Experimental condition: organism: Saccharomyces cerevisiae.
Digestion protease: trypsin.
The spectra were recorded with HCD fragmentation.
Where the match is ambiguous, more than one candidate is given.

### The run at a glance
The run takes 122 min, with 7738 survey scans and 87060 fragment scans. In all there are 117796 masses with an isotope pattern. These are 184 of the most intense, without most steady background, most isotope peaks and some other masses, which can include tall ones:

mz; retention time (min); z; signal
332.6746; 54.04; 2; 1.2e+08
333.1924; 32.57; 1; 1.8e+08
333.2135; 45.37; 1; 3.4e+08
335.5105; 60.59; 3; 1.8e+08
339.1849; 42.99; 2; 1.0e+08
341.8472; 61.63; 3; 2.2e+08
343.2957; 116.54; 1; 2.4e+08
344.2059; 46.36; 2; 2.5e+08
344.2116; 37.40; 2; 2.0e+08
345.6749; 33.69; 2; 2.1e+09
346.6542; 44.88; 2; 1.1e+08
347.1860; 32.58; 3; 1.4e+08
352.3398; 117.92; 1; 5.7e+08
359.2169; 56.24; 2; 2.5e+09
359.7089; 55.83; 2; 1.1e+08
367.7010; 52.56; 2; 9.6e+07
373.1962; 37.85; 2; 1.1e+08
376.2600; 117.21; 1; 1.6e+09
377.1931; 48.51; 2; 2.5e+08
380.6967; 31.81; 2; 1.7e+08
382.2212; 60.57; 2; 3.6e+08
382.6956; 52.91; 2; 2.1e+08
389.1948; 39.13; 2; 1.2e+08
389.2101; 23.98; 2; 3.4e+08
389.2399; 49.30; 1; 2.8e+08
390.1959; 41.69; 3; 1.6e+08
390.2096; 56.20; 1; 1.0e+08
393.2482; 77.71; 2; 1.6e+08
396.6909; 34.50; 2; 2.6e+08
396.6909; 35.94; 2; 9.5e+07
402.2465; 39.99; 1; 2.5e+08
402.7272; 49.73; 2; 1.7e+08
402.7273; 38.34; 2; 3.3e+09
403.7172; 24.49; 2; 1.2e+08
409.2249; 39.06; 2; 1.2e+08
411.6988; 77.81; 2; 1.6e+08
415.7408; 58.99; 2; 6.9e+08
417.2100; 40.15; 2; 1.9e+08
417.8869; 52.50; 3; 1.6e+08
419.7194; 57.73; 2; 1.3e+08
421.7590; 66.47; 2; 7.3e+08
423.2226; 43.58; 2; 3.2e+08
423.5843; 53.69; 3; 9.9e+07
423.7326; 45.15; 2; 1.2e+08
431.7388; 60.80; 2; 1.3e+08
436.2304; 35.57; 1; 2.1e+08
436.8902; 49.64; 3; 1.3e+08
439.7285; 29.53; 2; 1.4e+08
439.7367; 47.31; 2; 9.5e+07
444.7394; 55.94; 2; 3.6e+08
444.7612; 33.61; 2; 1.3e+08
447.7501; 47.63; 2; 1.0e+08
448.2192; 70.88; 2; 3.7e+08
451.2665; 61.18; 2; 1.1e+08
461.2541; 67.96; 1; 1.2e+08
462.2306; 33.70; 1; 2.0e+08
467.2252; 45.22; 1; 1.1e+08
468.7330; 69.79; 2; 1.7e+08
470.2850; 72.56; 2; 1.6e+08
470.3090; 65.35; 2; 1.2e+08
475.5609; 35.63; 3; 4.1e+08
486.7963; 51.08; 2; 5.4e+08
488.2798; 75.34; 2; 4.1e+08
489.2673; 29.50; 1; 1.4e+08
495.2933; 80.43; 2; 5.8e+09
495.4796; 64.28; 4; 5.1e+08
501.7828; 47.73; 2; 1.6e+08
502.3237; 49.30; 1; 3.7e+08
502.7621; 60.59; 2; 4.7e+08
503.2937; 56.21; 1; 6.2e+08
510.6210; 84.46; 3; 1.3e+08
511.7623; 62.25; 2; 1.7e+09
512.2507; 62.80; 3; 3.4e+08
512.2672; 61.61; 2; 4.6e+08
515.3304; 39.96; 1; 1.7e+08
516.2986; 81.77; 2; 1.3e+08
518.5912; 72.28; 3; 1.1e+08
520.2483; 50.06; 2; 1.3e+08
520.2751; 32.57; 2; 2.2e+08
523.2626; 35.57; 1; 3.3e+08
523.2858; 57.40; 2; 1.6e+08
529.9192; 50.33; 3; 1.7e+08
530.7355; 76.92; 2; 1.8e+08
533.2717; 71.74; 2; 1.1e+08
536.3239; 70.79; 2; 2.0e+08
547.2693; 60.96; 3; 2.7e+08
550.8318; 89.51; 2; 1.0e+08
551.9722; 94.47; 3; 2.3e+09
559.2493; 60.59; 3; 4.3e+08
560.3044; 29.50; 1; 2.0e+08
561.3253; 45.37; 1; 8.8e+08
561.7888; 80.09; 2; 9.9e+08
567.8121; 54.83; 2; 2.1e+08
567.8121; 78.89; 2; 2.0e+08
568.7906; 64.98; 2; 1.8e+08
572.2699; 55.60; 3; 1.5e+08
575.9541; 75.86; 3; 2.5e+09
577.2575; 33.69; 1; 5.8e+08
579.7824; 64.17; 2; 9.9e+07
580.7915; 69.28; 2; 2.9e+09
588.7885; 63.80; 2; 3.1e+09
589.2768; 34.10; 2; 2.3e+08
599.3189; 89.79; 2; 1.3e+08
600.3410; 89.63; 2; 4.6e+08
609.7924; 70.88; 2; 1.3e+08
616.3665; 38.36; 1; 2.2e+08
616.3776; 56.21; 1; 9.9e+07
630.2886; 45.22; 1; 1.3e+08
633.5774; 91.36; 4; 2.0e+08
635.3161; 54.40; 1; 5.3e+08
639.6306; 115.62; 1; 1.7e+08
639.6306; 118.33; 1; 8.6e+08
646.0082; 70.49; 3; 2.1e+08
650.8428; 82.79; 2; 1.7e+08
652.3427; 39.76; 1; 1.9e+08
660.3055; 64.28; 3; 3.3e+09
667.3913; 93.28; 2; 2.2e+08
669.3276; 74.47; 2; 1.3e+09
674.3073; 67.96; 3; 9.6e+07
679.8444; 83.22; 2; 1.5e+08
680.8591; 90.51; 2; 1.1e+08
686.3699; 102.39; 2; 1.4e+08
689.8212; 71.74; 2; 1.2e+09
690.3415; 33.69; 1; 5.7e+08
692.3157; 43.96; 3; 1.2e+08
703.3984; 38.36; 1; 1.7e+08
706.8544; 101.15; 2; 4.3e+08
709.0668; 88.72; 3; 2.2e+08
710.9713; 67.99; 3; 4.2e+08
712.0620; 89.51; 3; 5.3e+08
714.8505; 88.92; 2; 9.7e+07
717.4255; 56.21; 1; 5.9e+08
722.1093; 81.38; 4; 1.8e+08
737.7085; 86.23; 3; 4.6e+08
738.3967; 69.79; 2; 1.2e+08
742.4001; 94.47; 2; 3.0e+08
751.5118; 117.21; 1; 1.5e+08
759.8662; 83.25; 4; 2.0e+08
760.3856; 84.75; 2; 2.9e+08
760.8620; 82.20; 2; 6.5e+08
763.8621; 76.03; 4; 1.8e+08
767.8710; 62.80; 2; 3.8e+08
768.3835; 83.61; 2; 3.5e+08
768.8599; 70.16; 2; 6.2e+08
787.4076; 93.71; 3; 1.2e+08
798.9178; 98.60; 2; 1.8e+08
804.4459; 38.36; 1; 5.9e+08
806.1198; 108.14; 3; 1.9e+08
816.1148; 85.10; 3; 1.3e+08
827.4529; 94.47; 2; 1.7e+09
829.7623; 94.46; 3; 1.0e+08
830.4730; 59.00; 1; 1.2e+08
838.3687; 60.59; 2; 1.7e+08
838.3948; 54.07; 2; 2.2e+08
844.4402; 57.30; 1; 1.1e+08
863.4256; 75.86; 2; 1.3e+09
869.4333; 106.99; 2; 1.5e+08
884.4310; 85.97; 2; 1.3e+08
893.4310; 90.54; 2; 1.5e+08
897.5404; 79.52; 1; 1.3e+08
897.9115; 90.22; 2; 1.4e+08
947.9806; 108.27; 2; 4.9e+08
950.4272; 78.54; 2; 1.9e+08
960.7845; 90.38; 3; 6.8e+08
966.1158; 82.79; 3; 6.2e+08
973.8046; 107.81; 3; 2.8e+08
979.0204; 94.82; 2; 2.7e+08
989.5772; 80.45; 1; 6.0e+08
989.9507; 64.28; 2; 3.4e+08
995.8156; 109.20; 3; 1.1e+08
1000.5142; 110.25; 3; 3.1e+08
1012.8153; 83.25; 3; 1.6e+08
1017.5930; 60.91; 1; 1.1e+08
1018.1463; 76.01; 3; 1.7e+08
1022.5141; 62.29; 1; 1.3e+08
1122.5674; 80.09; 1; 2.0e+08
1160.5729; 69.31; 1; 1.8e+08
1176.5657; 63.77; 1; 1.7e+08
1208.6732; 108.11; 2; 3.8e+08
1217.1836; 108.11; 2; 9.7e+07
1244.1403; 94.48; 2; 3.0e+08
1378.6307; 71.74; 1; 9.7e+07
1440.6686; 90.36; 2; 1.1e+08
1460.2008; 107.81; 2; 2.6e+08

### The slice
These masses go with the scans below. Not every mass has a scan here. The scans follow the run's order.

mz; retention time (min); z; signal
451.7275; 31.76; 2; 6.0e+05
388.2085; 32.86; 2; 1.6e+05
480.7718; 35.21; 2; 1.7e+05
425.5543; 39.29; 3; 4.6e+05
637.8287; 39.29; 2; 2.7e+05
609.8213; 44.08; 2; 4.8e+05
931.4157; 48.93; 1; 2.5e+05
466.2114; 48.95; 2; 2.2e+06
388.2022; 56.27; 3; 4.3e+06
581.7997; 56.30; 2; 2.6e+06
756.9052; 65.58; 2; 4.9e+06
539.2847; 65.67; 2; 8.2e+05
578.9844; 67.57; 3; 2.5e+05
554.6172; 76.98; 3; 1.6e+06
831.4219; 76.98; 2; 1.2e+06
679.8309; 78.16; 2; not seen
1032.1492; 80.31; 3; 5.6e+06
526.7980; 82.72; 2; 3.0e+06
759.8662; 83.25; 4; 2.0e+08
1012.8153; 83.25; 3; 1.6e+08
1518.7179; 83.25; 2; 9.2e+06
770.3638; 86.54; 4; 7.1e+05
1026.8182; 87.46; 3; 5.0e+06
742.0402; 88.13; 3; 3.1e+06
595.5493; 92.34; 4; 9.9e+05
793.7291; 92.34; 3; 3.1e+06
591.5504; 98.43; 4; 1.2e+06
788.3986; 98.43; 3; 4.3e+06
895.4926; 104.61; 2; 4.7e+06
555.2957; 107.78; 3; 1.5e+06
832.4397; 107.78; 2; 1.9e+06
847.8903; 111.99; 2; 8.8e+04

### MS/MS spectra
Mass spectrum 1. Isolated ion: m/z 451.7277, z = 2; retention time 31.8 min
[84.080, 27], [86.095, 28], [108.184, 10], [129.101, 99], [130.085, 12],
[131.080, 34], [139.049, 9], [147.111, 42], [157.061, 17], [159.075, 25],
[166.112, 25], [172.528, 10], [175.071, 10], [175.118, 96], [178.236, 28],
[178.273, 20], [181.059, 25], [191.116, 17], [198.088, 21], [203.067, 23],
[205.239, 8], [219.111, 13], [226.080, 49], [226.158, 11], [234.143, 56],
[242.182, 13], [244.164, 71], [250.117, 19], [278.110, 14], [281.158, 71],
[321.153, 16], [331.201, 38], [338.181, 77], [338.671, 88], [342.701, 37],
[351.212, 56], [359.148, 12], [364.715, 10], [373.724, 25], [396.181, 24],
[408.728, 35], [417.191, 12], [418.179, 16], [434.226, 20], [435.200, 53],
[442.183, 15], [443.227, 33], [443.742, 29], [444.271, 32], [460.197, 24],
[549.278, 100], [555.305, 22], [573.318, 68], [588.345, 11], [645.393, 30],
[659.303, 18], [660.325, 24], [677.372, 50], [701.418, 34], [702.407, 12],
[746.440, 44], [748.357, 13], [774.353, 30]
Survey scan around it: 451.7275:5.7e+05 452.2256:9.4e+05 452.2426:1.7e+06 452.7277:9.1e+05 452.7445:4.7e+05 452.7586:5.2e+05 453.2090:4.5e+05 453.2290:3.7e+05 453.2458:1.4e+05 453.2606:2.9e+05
Identified fragments: none
Putative IDs: none found

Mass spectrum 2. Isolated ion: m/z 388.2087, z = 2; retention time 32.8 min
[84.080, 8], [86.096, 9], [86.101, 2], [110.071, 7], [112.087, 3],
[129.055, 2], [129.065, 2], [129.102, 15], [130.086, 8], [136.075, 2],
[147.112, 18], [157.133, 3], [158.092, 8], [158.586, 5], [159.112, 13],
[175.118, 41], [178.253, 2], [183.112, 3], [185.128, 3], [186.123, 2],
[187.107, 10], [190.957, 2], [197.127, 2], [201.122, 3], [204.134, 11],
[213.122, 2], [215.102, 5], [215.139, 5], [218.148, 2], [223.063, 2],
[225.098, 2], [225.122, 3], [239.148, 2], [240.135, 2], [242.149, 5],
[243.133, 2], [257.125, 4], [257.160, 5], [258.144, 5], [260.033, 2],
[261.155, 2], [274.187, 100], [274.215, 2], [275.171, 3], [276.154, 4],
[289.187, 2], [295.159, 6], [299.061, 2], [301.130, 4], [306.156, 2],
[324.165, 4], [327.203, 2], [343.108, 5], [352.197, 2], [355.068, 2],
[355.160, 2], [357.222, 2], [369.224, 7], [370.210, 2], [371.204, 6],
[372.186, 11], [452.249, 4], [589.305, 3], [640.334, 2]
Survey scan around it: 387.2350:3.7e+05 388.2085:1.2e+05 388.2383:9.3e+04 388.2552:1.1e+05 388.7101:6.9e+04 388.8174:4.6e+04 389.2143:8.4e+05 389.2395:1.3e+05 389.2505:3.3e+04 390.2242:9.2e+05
Identified fragments:
* 147.11 = y1
* 218.15 = y2
* 289.19 = y3
* 452.25 = y4
* 589.31 = y5
* 295.16 = y5++
* 187.11 = b2
* 324.17 = b3
* 129.10 = y1-H2O
* 130.09 = y1-NH3
* 201.12 = y2-NH3
* 306.16 = b3-H2O
* 159.11 = a2
* 84.08 = immonium K-NH3
* 110.07 = immonium H
* 136.08 = immonium Y
Putative IDs: {"SVHYAAK": "almost certain, 98%"}

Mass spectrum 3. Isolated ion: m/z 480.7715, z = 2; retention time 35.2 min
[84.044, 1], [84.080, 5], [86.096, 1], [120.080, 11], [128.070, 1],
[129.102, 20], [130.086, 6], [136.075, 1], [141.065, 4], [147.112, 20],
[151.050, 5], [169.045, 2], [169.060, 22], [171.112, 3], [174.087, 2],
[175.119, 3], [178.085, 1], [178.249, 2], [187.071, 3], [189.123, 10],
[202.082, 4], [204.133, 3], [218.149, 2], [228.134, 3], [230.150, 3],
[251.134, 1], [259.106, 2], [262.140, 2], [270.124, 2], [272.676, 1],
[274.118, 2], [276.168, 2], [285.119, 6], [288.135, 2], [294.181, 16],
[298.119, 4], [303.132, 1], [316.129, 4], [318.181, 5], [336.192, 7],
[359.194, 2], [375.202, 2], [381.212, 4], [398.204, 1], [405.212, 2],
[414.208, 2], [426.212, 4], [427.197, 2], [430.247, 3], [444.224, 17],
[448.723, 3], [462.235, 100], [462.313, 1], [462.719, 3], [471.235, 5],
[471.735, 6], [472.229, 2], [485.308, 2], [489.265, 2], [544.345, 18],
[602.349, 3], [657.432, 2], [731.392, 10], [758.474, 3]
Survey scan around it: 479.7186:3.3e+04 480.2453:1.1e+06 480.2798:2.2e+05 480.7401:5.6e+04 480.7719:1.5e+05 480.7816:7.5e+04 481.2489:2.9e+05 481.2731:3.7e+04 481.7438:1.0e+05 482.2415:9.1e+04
Identified fragments:
* 147.11 = y1
* 262.14 = y2
* 489.27 = y4
* 602.35 = y5
* 731.39 = y6
* 430.25 = y7++
* 230.15 = b2
* 359.19 = b3
* 129.10 = y1-H2O
* 130.09 = y1-NH3
* 84.04 = immonium E-H2O
* 84.08 = immonium K-NH3
* 86.10 = immonium L/I
Putative IDs: {"TKEIVQDK": "highly likely, 90%"}

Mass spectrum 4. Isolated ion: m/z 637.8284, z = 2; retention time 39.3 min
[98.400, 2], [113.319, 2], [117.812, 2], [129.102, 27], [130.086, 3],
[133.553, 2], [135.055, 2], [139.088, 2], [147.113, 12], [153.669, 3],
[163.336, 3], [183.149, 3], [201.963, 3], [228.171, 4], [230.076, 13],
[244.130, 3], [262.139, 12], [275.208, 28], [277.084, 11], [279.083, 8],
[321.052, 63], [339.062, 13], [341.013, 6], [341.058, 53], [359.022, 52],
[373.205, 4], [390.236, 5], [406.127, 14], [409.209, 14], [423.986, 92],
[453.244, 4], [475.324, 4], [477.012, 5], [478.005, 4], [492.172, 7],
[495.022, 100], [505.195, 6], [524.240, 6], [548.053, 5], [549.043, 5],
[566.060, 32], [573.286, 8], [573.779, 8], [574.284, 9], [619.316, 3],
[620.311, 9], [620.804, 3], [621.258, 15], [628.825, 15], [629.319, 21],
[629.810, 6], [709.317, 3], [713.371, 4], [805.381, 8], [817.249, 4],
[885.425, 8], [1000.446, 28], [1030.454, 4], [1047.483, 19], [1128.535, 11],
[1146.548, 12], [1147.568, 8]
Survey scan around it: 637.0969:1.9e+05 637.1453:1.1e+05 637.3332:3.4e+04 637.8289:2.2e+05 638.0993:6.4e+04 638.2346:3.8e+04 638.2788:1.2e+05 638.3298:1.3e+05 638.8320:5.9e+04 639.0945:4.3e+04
Identified fragments:
* 147.11 = y1
* 275.21 = y2
* 390.24 = y3
* 805.38 = y7
* 1047.48 = y9
* 524.24 = y9++
* 1146.55 = y10
* 573.78 = y10++
* 228.17 = b2
* 713.37 = b6
* 885.43 = b8
* 1000.45 = b9
* 1128.54 = b10
* 129.10 = y1-H2O
* 130.09 = y1-NH3
* 373.21 = y3-NH3
* 1030.45 = y9-NH3
* 453.24 = b4-NH3
* 628.83 = prec-H2O++
* 629.32 = prec-NH3++
* 574.28 = y10++ M+1
Putative IDs: {"KVNQGWGDDKK": "almost certain, 99%"}

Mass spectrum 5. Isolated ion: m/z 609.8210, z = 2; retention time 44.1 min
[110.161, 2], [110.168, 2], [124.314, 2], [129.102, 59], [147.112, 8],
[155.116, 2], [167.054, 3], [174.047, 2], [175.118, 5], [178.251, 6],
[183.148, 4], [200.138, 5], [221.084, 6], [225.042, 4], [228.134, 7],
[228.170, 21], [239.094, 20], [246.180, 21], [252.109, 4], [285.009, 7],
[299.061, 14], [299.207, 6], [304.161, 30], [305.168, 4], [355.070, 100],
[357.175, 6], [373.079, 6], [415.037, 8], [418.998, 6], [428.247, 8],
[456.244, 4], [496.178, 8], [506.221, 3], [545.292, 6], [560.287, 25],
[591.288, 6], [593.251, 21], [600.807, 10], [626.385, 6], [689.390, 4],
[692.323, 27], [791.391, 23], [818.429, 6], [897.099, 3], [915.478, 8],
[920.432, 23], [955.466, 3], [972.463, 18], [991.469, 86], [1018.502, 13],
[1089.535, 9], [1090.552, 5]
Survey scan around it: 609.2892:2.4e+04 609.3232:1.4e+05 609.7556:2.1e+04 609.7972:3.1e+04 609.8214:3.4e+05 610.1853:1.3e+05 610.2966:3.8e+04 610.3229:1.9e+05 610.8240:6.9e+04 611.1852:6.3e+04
Identified fragments:
* 175.12 = y1
* 304.16 = y2
* 506.22 = y4
* 593.25 = y5
* 692.32 = y6
* 791.39 = y7
* 920.43 = y8
* 991.47 = y9
* 560.29 = y10++
* 228.17 = b2
* 299.21 = b3
* 428.25 = b4
* 626.39 = b6
* 915.48 = b9
* 600.81 = prec-H2O++
* 200.14 = internal-KA
Putative IDs: {"VKAEVVSSDER": "almost certain, 99%"}

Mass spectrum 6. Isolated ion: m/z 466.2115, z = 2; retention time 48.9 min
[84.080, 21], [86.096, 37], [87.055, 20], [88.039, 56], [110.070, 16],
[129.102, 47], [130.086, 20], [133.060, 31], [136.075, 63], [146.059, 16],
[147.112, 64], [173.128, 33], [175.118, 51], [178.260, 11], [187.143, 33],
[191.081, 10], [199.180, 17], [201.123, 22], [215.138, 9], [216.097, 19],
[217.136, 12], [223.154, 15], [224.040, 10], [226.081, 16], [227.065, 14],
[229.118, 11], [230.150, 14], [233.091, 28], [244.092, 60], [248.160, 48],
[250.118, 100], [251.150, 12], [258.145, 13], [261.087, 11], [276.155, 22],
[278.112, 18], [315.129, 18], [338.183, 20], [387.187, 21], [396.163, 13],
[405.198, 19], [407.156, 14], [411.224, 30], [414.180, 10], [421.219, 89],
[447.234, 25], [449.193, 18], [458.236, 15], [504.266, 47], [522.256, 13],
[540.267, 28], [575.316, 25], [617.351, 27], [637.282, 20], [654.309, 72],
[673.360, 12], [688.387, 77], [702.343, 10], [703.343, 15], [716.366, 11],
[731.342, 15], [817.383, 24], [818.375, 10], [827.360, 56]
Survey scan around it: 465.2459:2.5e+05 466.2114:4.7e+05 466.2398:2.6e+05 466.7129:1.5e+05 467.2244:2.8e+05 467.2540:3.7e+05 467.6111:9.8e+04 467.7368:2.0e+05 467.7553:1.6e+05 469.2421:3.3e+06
Identified fragments:
* 147.11 = y1
* 248.16 = y2
* 411.22 = y3
* 540.27 = y4
* 654.31 = y5
* 817.38 = y6
* 278.11 = b2
* 129.10 = y1-H2O
* 130.09 = y1-NH3
* 230.15 = y2-H2O
* 522.26 = y4-H2O
* 637.28 = y5-NH3
* 261.09 = b2-NH3
* 87.06 = a1
* 250.12 = a2
* 407.16 = internal-YNE
* 84.08 = immonium K-NH3
* 136.08 = immonium Y
Putative IDs: {"NYNEYTK": "almost certain, 99%"}

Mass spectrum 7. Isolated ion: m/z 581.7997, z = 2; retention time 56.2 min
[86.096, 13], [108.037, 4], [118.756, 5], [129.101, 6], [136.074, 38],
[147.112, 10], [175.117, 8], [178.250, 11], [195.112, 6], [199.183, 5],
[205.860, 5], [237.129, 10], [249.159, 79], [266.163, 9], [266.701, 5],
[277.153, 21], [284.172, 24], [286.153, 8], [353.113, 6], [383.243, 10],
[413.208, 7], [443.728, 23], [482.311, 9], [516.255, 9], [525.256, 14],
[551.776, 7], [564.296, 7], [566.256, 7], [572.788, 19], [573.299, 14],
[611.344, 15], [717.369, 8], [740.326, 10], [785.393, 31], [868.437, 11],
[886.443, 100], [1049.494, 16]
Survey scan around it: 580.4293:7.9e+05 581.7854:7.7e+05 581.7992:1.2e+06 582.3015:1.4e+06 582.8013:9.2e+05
Identified fragments:
* 147.11 = y1
* 284.17 = y2
* 383.24 = y3
* 482.31 = y4
* 611.34 = y5
* 785.39 = y6
* 886.44 = y7
* 443.73 = y7++
* 1049.49 = y8
* 525.26 = y8++
* 277.15 = b2
* 129.10 = y1-H2O
* 868.44 = y7-H2O
* 516.26 = y8-H2O++
* 249.16 = a2
* 572.79 = prec-H2O++
* 86.10 = immonium L/I
* 136.07 = immonium Y
Putative IDs: {"LYTC[+71.0371]EVVHK": "highly likely, 90%"}

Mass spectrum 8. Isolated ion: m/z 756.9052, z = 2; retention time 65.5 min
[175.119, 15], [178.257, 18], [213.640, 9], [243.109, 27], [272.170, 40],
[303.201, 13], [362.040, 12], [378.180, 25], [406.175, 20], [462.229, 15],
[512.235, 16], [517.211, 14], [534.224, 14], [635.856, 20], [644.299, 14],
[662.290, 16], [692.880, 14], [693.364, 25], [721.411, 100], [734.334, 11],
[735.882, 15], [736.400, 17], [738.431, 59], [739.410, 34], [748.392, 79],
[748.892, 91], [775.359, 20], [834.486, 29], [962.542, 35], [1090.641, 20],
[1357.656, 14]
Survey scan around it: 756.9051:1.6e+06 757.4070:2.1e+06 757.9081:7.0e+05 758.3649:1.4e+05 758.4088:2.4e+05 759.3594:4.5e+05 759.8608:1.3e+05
Identified fragments:
* 175.12 = y1
* 272.17 = y2
* 738.43 = y6
* 635.86 = y10++
* 692.88 = y11++
* 243.11 = b3
* 406.18 = b4
* 534.22 = b5
* 662.29 = b6
* 775.36 = b7
* 721.41 = y6-NH3
* 834.49 = y7-NH3
* 962.54 = y8-NH3
* 517.21 = b5-NH3
* 378.18 = a4
* 748.39 = prec-NH3++
* 748.89 = prec-NH3++ M+1
Putative IDs: {"GANYQQLPVNRPR": "almost certain, 99%"}

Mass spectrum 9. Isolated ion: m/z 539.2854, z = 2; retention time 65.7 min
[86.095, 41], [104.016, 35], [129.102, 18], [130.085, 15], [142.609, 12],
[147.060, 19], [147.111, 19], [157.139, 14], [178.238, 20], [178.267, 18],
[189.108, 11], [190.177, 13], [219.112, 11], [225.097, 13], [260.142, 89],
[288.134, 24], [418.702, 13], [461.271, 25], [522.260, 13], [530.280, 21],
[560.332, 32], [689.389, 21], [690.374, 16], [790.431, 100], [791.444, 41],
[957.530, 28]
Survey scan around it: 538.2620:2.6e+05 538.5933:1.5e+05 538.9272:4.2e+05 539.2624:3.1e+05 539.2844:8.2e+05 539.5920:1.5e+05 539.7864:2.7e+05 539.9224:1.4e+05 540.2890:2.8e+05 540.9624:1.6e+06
Identified fragments:
* 147.11 = y1
* 461.27 = y4
* 560.33 = y5
* 689.39 = y6
* 790.43 = y7
* 288.13 = b2
* 129.10 = y1-H2O
* 130.09 = y1-NH3
* 147.06 = a1
* 260.14 = a2
* 530.28 = prec-H2O++
* 86.10 = immonium L/I
Putative IDs: {"C[+71.0371]LTEVSNLK": "highly likely, 90%"}

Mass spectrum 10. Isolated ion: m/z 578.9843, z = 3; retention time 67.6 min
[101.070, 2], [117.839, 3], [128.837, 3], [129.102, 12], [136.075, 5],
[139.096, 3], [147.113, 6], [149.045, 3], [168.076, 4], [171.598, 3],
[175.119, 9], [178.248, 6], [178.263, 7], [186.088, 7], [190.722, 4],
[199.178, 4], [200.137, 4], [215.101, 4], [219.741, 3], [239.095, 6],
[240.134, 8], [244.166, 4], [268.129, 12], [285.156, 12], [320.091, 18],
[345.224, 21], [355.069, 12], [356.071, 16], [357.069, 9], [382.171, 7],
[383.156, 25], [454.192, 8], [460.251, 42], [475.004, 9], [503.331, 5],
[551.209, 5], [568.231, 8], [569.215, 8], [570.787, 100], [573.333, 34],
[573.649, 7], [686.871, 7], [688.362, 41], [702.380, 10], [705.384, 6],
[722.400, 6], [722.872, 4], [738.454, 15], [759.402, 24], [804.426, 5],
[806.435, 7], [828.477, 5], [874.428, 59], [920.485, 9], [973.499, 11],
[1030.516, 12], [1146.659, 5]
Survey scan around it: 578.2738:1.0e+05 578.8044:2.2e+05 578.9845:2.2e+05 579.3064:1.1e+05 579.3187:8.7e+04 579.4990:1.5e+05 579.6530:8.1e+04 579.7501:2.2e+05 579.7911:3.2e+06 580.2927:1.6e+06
Identified fragments:
* 175.12 = y1
* 503.33 = y4
* 705.38 = y6
* 806.44 = y7
* 920.49 = y8
* 1146.66 = y10
* 686.87 = y12++
* 722.40 = y13++
* 460.25 = b4
* 702.38 = b6
* 200.14 = y3-NH3++
* 688.36 = y6-NH3
* 136.08 = immonium Y
Putative IDs: {"KYAPELLNTSDSLKR": "almost certain, 99%"}

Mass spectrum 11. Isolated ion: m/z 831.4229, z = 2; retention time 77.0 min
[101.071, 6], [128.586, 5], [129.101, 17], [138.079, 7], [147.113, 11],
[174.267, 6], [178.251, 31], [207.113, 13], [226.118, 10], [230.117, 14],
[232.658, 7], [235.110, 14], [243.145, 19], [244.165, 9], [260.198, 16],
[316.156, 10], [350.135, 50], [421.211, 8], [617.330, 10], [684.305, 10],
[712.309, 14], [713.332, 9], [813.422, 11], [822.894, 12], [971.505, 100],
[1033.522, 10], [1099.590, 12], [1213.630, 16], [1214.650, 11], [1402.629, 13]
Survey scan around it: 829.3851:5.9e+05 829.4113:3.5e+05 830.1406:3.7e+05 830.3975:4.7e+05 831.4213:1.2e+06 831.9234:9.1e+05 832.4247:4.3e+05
Identified fragments:
* 147.11 = y1
* 260.20 = y2
* 971.51 = y9
* 1099.59 = y10
* 1213.63 = y11
* 235.11 = b2
* 350.14 = b3
* 1402.63 = b13
* 129.10 = y1-H2O
* 207.11 = a2
* 822.89 = prec-NH3++
* 226.12 = internal-PGA
* 243.15 = internal-NK
Putative IDs: {"SFDVNKPGAEIEDLK": "almost certain, 99%"}

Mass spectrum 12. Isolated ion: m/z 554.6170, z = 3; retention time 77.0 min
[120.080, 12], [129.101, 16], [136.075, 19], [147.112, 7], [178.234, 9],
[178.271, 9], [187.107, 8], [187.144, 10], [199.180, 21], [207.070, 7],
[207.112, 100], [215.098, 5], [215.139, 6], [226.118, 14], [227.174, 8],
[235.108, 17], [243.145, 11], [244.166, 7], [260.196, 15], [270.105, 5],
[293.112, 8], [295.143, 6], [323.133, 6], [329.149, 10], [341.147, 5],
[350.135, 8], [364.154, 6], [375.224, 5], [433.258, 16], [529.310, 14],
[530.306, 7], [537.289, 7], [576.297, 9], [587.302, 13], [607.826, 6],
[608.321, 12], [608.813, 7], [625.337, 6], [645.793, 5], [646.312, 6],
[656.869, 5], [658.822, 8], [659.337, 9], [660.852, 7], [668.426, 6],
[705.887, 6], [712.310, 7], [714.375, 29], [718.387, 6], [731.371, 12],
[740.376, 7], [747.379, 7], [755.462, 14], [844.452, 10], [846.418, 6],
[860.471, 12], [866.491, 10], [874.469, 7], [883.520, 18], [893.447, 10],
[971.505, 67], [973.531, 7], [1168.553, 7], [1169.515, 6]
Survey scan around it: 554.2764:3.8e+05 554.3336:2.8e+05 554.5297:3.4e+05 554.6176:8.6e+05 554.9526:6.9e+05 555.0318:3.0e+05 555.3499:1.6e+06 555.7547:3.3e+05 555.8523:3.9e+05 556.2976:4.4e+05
Same neutral mass as scan 11, at another charge and at about the same time. Shared peaks include scan 11's b2, b3, y1, y2 and y9.
Identified fragments:
* 147.11 = y1
* 260.20 = y2
* 375.22 = y3
* 971.51 = y9
* 656.87 = y12++
* 714.38 = y13++
* 235.11 = b2
* 350.14 = b3
* 129.10 = y1-H2O
* 207.11 = a2
* 226.12 = internal-PGA
* 329.15 = internal-DVN
* 120.08 = immonium F
Putative IDs: {"SFDVNKPGAEIEDLK": "almost certain, 99%"}

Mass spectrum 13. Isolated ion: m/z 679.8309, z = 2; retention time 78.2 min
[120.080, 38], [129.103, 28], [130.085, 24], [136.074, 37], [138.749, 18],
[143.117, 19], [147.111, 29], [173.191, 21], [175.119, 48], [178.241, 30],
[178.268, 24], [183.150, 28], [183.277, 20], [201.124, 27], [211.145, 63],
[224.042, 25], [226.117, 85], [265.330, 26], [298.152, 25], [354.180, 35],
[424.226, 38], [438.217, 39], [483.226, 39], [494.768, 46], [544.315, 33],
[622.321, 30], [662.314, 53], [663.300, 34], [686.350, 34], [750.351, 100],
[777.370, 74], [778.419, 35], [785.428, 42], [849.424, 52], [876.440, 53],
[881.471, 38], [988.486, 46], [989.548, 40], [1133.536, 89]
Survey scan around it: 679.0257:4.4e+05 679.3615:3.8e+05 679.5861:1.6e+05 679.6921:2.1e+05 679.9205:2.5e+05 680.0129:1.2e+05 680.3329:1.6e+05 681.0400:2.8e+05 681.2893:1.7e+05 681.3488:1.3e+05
Identified fragments:
* 175.12 = y1
* 777.37 = y6
* 876.44 = y7
* 1133.54 = y9
* 226.12 = b2
* 354.18 = b3
* 483.23 = b4
Putative IDs: {"PQQEVSEEEKR": "almost certain, 99%"}

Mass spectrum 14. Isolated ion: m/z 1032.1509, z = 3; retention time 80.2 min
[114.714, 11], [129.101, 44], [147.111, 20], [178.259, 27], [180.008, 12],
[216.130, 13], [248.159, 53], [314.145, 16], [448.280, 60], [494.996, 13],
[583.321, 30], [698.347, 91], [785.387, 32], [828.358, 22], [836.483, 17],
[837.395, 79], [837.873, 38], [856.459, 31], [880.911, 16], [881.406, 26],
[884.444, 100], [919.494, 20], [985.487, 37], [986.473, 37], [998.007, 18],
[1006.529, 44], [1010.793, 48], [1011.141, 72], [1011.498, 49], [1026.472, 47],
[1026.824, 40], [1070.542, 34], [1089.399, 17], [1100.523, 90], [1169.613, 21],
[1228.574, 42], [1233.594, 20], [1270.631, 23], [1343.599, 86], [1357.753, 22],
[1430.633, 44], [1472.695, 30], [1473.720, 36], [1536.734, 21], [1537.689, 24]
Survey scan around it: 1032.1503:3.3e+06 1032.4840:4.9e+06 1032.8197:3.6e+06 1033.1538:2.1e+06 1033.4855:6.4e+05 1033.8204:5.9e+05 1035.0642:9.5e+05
Identified fragments:
* 147.11 = y1
* 248.16 = y2
* 448.28 = y4
* 836.48 = y8
* 1070.54 = y10
* 1233.59 = y11
* 1536.73 = y14
* 314.15 = b2
* 583.32 = b5
* 698.35 = b6
* 785.39 = b7
* 884.44 = b8
* 985.49 = b9
* 1100.52 = b10
* 1228.57 = b11
* 1343.60 = b12
* 1430.63 = b13
* 837.40 = b15++
* 880.91 = b16++
* 129.10 = y1-H2O
* 216.13 = y4-NH3++
* 1026.47 = prec-NH3+++
* 881.41 = b16++ M+1
Putative IDs: {"[Acetyl]-RDGVLDSVTDQDSKDSTYSM[Oxidation]SSTLSLTK": "more likely than not, 75%"}

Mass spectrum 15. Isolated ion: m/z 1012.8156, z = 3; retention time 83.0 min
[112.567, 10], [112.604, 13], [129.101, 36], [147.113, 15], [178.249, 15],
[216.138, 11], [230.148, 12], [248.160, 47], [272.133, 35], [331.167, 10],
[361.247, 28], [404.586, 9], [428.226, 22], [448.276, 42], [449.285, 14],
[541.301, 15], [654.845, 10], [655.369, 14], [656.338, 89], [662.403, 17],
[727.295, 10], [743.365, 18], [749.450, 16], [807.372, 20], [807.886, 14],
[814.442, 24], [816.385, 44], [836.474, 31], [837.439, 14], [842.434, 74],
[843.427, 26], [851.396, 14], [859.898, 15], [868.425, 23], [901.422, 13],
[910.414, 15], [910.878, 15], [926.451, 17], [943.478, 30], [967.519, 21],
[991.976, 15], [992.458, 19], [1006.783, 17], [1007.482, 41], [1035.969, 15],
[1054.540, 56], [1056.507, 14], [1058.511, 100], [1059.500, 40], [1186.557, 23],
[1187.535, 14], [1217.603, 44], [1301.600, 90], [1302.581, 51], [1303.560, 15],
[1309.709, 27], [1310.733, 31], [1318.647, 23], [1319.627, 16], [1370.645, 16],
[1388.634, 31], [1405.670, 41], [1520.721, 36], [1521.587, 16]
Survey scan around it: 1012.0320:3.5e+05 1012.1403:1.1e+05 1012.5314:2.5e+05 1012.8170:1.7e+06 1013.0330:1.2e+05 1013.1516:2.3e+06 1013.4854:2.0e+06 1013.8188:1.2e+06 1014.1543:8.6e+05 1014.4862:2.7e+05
Identified fragments:
* 147.11 = y1
* 248.16 = y2
* 361.25 = y3
* 448.28 = y4
* 662.40 = y6
* 749.45 = y7
* 836.47 = y8
* 967.52 = y9
* 1054.54 = y10
* 1217.60 = y11
* 1318.65 = y12
* 1405.67 = y13
* 1520.72 = y14
* 868.43 = y16++
* 272.13 = b2
* 428.23 = b4
* 541.30 = b5
* 656.34 = b6
* 743.37 = b7
* 842.43 = b8
* 943.48 = b9
* 1058.51 = b10
* 1186.56 = b11
* 1301.60 = b12
* 1388.63 = b13
* 816.39 = b15++
* 859.90 = b16++
* 910.41 = b17++
* 129.10 = y1-H2O
* 230.15 = y2-H2O
* 926.45 = b9-NH3
* 1370.65 = b13-H2O
* 807.37 = b15-H2O++
* 851.40 = b16-NH3++
* 901.42 = b17-H2O++
* 814.44 = a8
Putative IDs: {"RDGVLDSVTDQDSKDSTYSMSSTLSLTK": "almost certain, 99%"}

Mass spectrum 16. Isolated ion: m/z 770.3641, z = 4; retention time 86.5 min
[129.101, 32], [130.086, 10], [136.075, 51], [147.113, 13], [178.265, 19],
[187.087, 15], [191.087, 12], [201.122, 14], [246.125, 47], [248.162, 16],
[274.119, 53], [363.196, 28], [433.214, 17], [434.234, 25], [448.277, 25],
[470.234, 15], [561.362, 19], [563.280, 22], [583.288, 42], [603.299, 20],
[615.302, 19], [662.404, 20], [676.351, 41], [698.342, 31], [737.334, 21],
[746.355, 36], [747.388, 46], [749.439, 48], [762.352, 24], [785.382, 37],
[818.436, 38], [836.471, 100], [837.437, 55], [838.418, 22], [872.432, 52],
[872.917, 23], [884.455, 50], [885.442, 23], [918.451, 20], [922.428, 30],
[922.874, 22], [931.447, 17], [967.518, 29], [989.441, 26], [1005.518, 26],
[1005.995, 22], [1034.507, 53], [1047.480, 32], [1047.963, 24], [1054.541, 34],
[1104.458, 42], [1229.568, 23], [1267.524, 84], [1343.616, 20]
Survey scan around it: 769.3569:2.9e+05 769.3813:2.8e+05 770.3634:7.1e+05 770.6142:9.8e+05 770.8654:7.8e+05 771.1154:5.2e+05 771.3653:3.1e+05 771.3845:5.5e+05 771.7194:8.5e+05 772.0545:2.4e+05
Compared with scan 15, the neutral mass is about 42.00 Da heavier. The peaks in common include scan 15's y1, y2, y4, y6, y7, y8, y9 and y10. Moved by the same mass: scan 15's b4 to 470.23, b6 to 698.34, b7 to 785.38, b8 to 884.46, b12 to 1343.62.
Identified fragments:
* 147.11 = y1
* 248.16 = y2
* 448.28 = y4
* 561.36 = y5
* 662.40 = y6
* 749.44 = y7
* 836.47 = y8
* 967.52 = y9
* 1054.54 = y10
* 1047.48 = y19++
* 922.43 = y26+++
* 470.23 = b4
* 698.34 = b6
* 785.38 = b7
* 884.46 = b8
* 1343.62 = b12
* 129.10 = y1-H2O
* 130.09 = y1-NH3
* 1047.96 = b19-NH3++
* 136.08 = immonium Y
Putative IDs: {"[Acetyl]-RDGVLDSVTDQDSKDSTYSMSSTLSLTK": "more likely than not, 65%"}

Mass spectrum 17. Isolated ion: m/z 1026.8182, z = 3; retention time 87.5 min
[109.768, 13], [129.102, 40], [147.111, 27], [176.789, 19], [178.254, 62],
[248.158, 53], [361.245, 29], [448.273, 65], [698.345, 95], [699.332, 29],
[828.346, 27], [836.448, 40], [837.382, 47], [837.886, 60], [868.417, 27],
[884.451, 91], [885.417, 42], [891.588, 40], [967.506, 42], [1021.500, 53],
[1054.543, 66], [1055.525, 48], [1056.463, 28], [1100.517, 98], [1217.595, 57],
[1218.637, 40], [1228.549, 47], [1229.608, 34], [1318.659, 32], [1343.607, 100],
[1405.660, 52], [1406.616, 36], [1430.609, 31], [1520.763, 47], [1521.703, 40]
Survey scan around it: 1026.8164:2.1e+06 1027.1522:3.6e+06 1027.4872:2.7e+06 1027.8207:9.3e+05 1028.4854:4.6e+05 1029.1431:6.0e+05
Identified fragments: none
Putative IDs: not identified

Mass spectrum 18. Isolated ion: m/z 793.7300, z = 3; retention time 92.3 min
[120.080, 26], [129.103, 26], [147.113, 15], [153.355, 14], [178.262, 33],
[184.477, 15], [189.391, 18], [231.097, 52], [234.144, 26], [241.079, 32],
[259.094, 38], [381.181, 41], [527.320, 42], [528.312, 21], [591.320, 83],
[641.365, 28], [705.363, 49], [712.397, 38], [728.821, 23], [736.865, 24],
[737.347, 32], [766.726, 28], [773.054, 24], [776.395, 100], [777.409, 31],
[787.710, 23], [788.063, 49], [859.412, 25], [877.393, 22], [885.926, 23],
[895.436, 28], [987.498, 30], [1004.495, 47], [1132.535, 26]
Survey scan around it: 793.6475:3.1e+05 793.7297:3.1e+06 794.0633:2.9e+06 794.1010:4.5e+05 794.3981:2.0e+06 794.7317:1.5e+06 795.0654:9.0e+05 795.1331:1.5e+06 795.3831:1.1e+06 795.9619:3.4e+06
Identified fragments:
* 147.11 = y1
* 234.14 = y2
* 381.18 = y3
* 591.32 = y5
* 705.36 = y6
* 776.40 = y7
* 1004.50 = y9
* 987.50 = y17++
* 259.09 = b2
* 877.39 = b7
* 129.10 = y1-H2O
* 527.32 = y5-CH4SO
* 641.37 = y6-CH4SO
* 712.40 = y7-CH4SO
* 241.08 = b2-H2O
* 737.35 = b12-NH3++
* 885.93 = b15-H2O++
* 231.10 = a2
* 788.06 = prec-NH3+++
* 120.08 = immonium F
Putative IDs: {"EEFDDKLKELQDIANPIM[Oxidation]SK": "almost certain, 99%"}

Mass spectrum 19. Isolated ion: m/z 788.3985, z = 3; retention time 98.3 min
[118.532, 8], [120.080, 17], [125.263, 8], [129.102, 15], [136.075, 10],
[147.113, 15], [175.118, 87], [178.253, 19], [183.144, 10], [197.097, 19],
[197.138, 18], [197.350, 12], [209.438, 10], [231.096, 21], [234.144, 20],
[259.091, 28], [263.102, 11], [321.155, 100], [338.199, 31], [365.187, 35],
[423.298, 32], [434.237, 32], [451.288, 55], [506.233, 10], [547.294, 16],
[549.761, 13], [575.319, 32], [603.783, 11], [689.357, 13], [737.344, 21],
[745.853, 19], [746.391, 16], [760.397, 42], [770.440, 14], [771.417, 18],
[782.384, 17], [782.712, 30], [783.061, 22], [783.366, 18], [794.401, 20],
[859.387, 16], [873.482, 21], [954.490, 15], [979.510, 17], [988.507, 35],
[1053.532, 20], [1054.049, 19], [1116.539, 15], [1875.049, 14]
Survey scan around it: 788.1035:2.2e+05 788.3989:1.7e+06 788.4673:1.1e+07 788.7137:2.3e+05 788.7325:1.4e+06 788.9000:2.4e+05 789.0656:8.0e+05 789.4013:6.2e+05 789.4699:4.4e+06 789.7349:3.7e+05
Compared with scan 18, the neutral mass is about 15.99 Da lighter. Shared peaks include that scan's b2, y1 and y2. Shifted by that mass: scan 18's y3 to 365.19, y5 to 575.32, y6 to 689.36, y7 to 760.40, y9 to 988.51.
Identified fragments:
* 147.11 = y1
* 234.14 = y2
* 365.19 = y3
* 575.32 = y5
* 689.36 = y6
* 760.40 = y7
* 873.48 = y8
* 988.51 = y9
* 979.51 = y17++
* 259.09 = b2
* 745.85 = b12++
* 129.10 = y1-H2O
* 859.39 = b7-H2O
* 737.34 = b12-NH3++
* 231.10 = a2
* 782.38 = prec-H2O+++
* 782.71 = prec-NH3+++
* 120.08 = immonium F
Putative IDs: {"EEFDDKLKELQDIANPIMSK": "almost certain, 99%"}

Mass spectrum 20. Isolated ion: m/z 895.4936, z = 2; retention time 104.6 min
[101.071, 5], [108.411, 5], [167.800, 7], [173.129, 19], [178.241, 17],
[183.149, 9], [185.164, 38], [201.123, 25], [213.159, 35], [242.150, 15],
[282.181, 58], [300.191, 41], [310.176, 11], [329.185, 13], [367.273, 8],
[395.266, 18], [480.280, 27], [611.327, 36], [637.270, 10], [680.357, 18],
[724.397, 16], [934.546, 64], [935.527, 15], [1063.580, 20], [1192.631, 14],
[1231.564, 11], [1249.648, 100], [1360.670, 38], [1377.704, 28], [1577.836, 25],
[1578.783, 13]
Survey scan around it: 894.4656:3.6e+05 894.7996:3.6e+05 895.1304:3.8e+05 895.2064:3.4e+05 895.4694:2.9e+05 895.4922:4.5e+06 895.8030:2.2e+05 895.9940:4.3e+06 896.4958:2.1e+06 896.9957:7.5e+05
Identified fragments:
* 310.18 = y2
* 480.28 = y4
* 611.33 = y5
* 724.40 = y6
* 934.55 = y8
* 1063.58 = y9
* 1192.63 = y10
* 1249.65 = y11
* 1377.70 = y12
* 1577.84 = y14
* 213.16 = b2
* 300.19 = b3
* 1360.67 = y12-NH3
* 680.36 = y12-H2O++
* 282.18 = b3-H2O
* 395.27 = b4-H2O
* 185.16 = a2
* 173.13 = internal-IS-CO
* 201.12 = internal-IS
* 242.15 = internal-IQ
* 101.07 = immonium Q
Putative IDs: {"VISIQGEEPLIMGLYK": "almost certain, 99%"}

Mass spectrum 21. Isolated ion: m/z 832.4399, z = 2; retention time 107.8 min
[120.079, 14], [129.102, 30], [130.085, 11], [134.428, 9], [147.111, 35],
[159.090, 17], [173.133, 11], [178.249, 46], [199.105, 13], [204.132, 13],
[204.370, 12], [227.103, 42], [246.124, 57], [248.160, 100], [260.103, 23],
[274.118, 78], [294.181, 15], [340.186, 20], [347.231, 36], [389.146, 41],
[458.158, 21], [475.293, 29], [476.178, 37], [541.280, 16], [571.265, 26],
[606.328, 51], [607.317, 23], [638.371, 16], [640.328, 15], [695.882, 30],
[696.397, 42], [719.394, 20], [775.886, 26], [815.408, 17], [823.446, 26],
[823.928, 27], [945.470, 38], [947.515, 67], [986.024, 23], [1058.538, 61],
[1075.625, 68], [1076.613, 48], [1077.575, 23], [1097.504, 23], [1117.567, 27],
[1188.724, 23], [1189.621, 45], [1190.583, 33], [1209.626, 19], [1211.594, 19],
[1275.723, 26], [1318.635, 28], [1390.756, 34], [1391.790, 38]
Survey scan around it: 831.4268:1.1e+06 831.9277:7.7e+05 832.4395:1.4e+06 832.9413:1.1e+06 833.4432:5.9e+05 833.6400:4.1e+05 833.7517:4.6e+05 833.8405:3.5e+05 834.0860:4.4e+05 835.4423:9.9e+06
Identified fragments:
* 147.11 = y1
* 248.16 = y2
* 347.23 = y3
* 475.29 = y4
* 606.33 = y5
* 947.52 = y8
* 1075.63 = y9
* 1188.72 = y10
* 1275.72 = y11
* 638.37 = y11++
* 1390.76 = y12
* 695.88 = y12++
* 274.12 = b2
* 389.15 = b3
* 476.18 = b4
* 945.47 = b8
* 1058.54 = b9
* 129.10 = y1-H2O
* 130.09 = y1-NH3
* 246.12 = a2
* 823.45 = prec-H2O++
* 823.93 = prec-NH3++
* 159.09 = immonium W
Putative IDs: {"SWDSLKDLIMQVTK": "almost certain, 99%"}

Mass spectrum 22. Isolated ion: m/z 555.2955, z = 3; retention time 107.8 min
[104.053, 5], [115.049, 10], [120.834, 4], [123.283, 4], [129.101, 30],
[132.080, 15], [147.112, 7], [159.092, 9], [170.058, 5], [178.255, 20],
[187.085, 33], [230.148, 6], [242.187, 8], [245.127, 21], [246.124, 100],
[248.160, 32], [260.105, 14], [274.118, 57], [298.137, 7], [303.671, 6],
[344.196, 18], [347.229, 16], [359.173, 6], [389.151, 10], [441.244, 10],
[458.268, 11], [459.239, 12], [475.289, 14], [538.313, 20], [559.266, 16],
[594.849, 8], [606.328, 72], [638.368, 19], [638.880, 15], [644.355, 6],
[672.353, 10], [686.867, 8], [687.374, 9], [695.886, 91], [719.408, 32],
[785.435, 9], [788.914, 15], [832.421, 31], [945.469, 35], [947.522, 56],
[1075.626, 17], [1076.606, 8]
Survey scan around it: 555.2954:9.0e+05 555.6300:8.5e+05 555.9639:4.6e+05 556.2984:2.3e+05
Same neutral mass as scan 21, at another charge and at about the same time. Recurring here: scan 21's y2, y3, y4, y5, y8, y9, y11++ and y12++.
Identified fragments:
* 147.11 = y1
* 248.16 = y2
* 347.23 = y3
* 475.29 = y4
* 606.33 = y5
* 303.67 = y5++
* 719.41 = y6
* 947.52 = y8
* 1075.63 = y9
* 538.31 = y9++
* 594.85 = y10++
* 638.37 = y11++
* 695.89 = y12++
* 788.91 = y13++
* 274.12 = b2
* 389.15 = b3
* 945.47 = b8
* 129.10 = y1-H2O
* 230.15 = y2-H2O
* 458.27 = y4-NH3
* 686.87 = y12-H2O++
* 687.37 = y12-NH3++
* 246.12 = a2
* 242.19 = internal-LK
* 260.11 = internal-MQ
* 359.17 = internal-MQV
* 104.05 = immonium M
* 159.09 = immonium W
Putative IDs: {"SWDSLKDLIMQVTK": "almost certain, 99%"}

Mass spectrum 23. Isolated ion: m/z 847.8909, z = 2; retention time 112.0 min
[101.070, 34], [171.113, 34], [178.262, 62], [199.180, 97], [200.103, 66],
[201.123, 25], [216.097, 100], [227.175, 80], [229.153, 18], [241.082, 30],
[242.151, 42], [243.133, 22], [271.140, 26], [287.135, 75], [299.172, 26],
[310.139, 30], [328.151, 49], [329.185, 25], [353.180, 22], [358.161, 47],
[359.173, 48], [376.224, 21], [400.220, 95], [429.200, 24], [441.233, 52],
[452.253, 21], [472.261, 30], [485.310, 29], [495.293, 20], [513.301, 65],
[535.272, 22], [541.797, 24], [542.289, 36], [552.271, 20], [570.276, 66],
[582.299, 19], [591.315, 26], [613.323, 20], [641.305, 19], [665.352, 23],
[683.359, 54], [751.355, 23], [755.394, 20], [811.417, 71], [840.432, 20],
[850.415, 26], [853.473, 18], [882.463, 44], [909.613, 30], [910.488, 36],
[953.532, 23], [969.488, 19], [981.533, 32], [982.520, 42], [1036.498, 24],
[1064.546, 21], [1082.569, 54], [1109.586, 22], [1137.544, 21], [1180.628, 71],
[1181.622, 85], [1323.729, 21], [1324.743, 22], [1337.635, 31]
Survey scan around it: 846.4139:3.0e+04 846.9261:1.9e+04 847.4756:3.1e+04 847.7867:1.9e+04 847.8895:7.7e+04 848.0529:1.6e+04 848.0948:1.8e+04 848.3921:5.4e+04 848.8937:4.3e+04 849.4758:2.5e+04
Identified fragments:
* 535.27 = y4
* 751.36 = y6
* 850.42 = y7
* 1036.50 = y8
* 1137.54 = y9
* 1337.64 = y11
* 358.16 = b3
* 429.20 = b4
* 201.12 = y2-NH3
* 241.08 = b2-H2O
Putative IDs: {"[Acetyl]-SEVAETWVDTWMAK": "highly likely, 90%"}

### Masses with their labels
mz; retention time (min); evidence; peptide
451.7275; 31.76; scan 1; no label
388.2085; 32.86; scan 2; SVHYAAK
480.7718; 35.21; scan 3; TKEIVQDK
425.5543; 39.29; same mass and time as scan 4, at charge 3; KVNQGWGDDKK
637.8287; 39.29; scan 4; KVNQGWGDDKK
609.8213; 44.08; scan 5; VKAEVVSSDER
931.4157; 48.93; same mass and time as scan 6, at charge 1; NYNEYTK
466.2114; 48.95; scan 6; NYNEYTK
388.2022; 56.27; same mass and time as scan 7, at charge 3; LYTC[+71.0371]EVVHK
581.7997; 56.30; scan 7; LYTC[+71.0371]EVVHK
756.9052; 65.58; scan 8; GANYQQLPVNRPR
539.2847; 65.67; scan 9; C[+71.0371]LTEVSNLK
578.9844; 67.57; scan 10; KYAPELLNTSDSLKR
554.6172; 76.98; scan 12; SFDVNKPGAEIEDLK
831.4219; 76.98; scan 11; SFDVNKPGAEIEDLK
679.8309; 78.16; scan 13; PQQEVSEEEKR
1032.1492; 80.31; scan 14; [Acetyl]-RDGVLDSVTDQDSKDSTYSM[Oxidation]SSTLSLTK (uncertain)
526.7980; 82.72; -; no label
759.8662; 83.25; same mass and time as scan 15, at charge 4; RDGVLDSVTDQDSKDSTYSMSSTLSLTK
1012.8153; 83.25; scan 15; RDGVLDSVTDQDSKDSTYSMSSTLSLTK
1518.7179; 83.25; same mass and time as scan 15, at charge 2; RDGVLDSVTDQDSKDSTYSMSSTLSLTK
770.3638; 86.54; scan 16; [Acetyl]-RDGVLDSVTDQDSKDSTYSMSSTLSLTK (uncertain)
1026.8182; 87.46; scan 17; no label
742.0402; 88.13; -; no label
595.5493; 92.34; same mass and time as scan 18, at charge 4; EEFDDKLKELQDIANPIM[Oxidation]SK
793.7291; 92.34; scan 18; EEFDDKLKELQDIANPIM[Oxidation]SK
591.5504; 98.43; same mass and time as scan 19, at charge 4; EEFDDKLKELQDIANPIMSK
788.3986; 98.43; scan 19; EEFDDKLKELQDIANPIMSK
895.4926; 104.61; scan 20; VISIQGEEPLIMGLYK
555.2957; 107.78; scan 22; SWDSLKDLIMQVTK
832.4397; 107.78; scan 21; SWDSLKDLIMQVTK
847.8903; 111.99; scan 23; [Acetyl]-SEVAETWVDTWMAK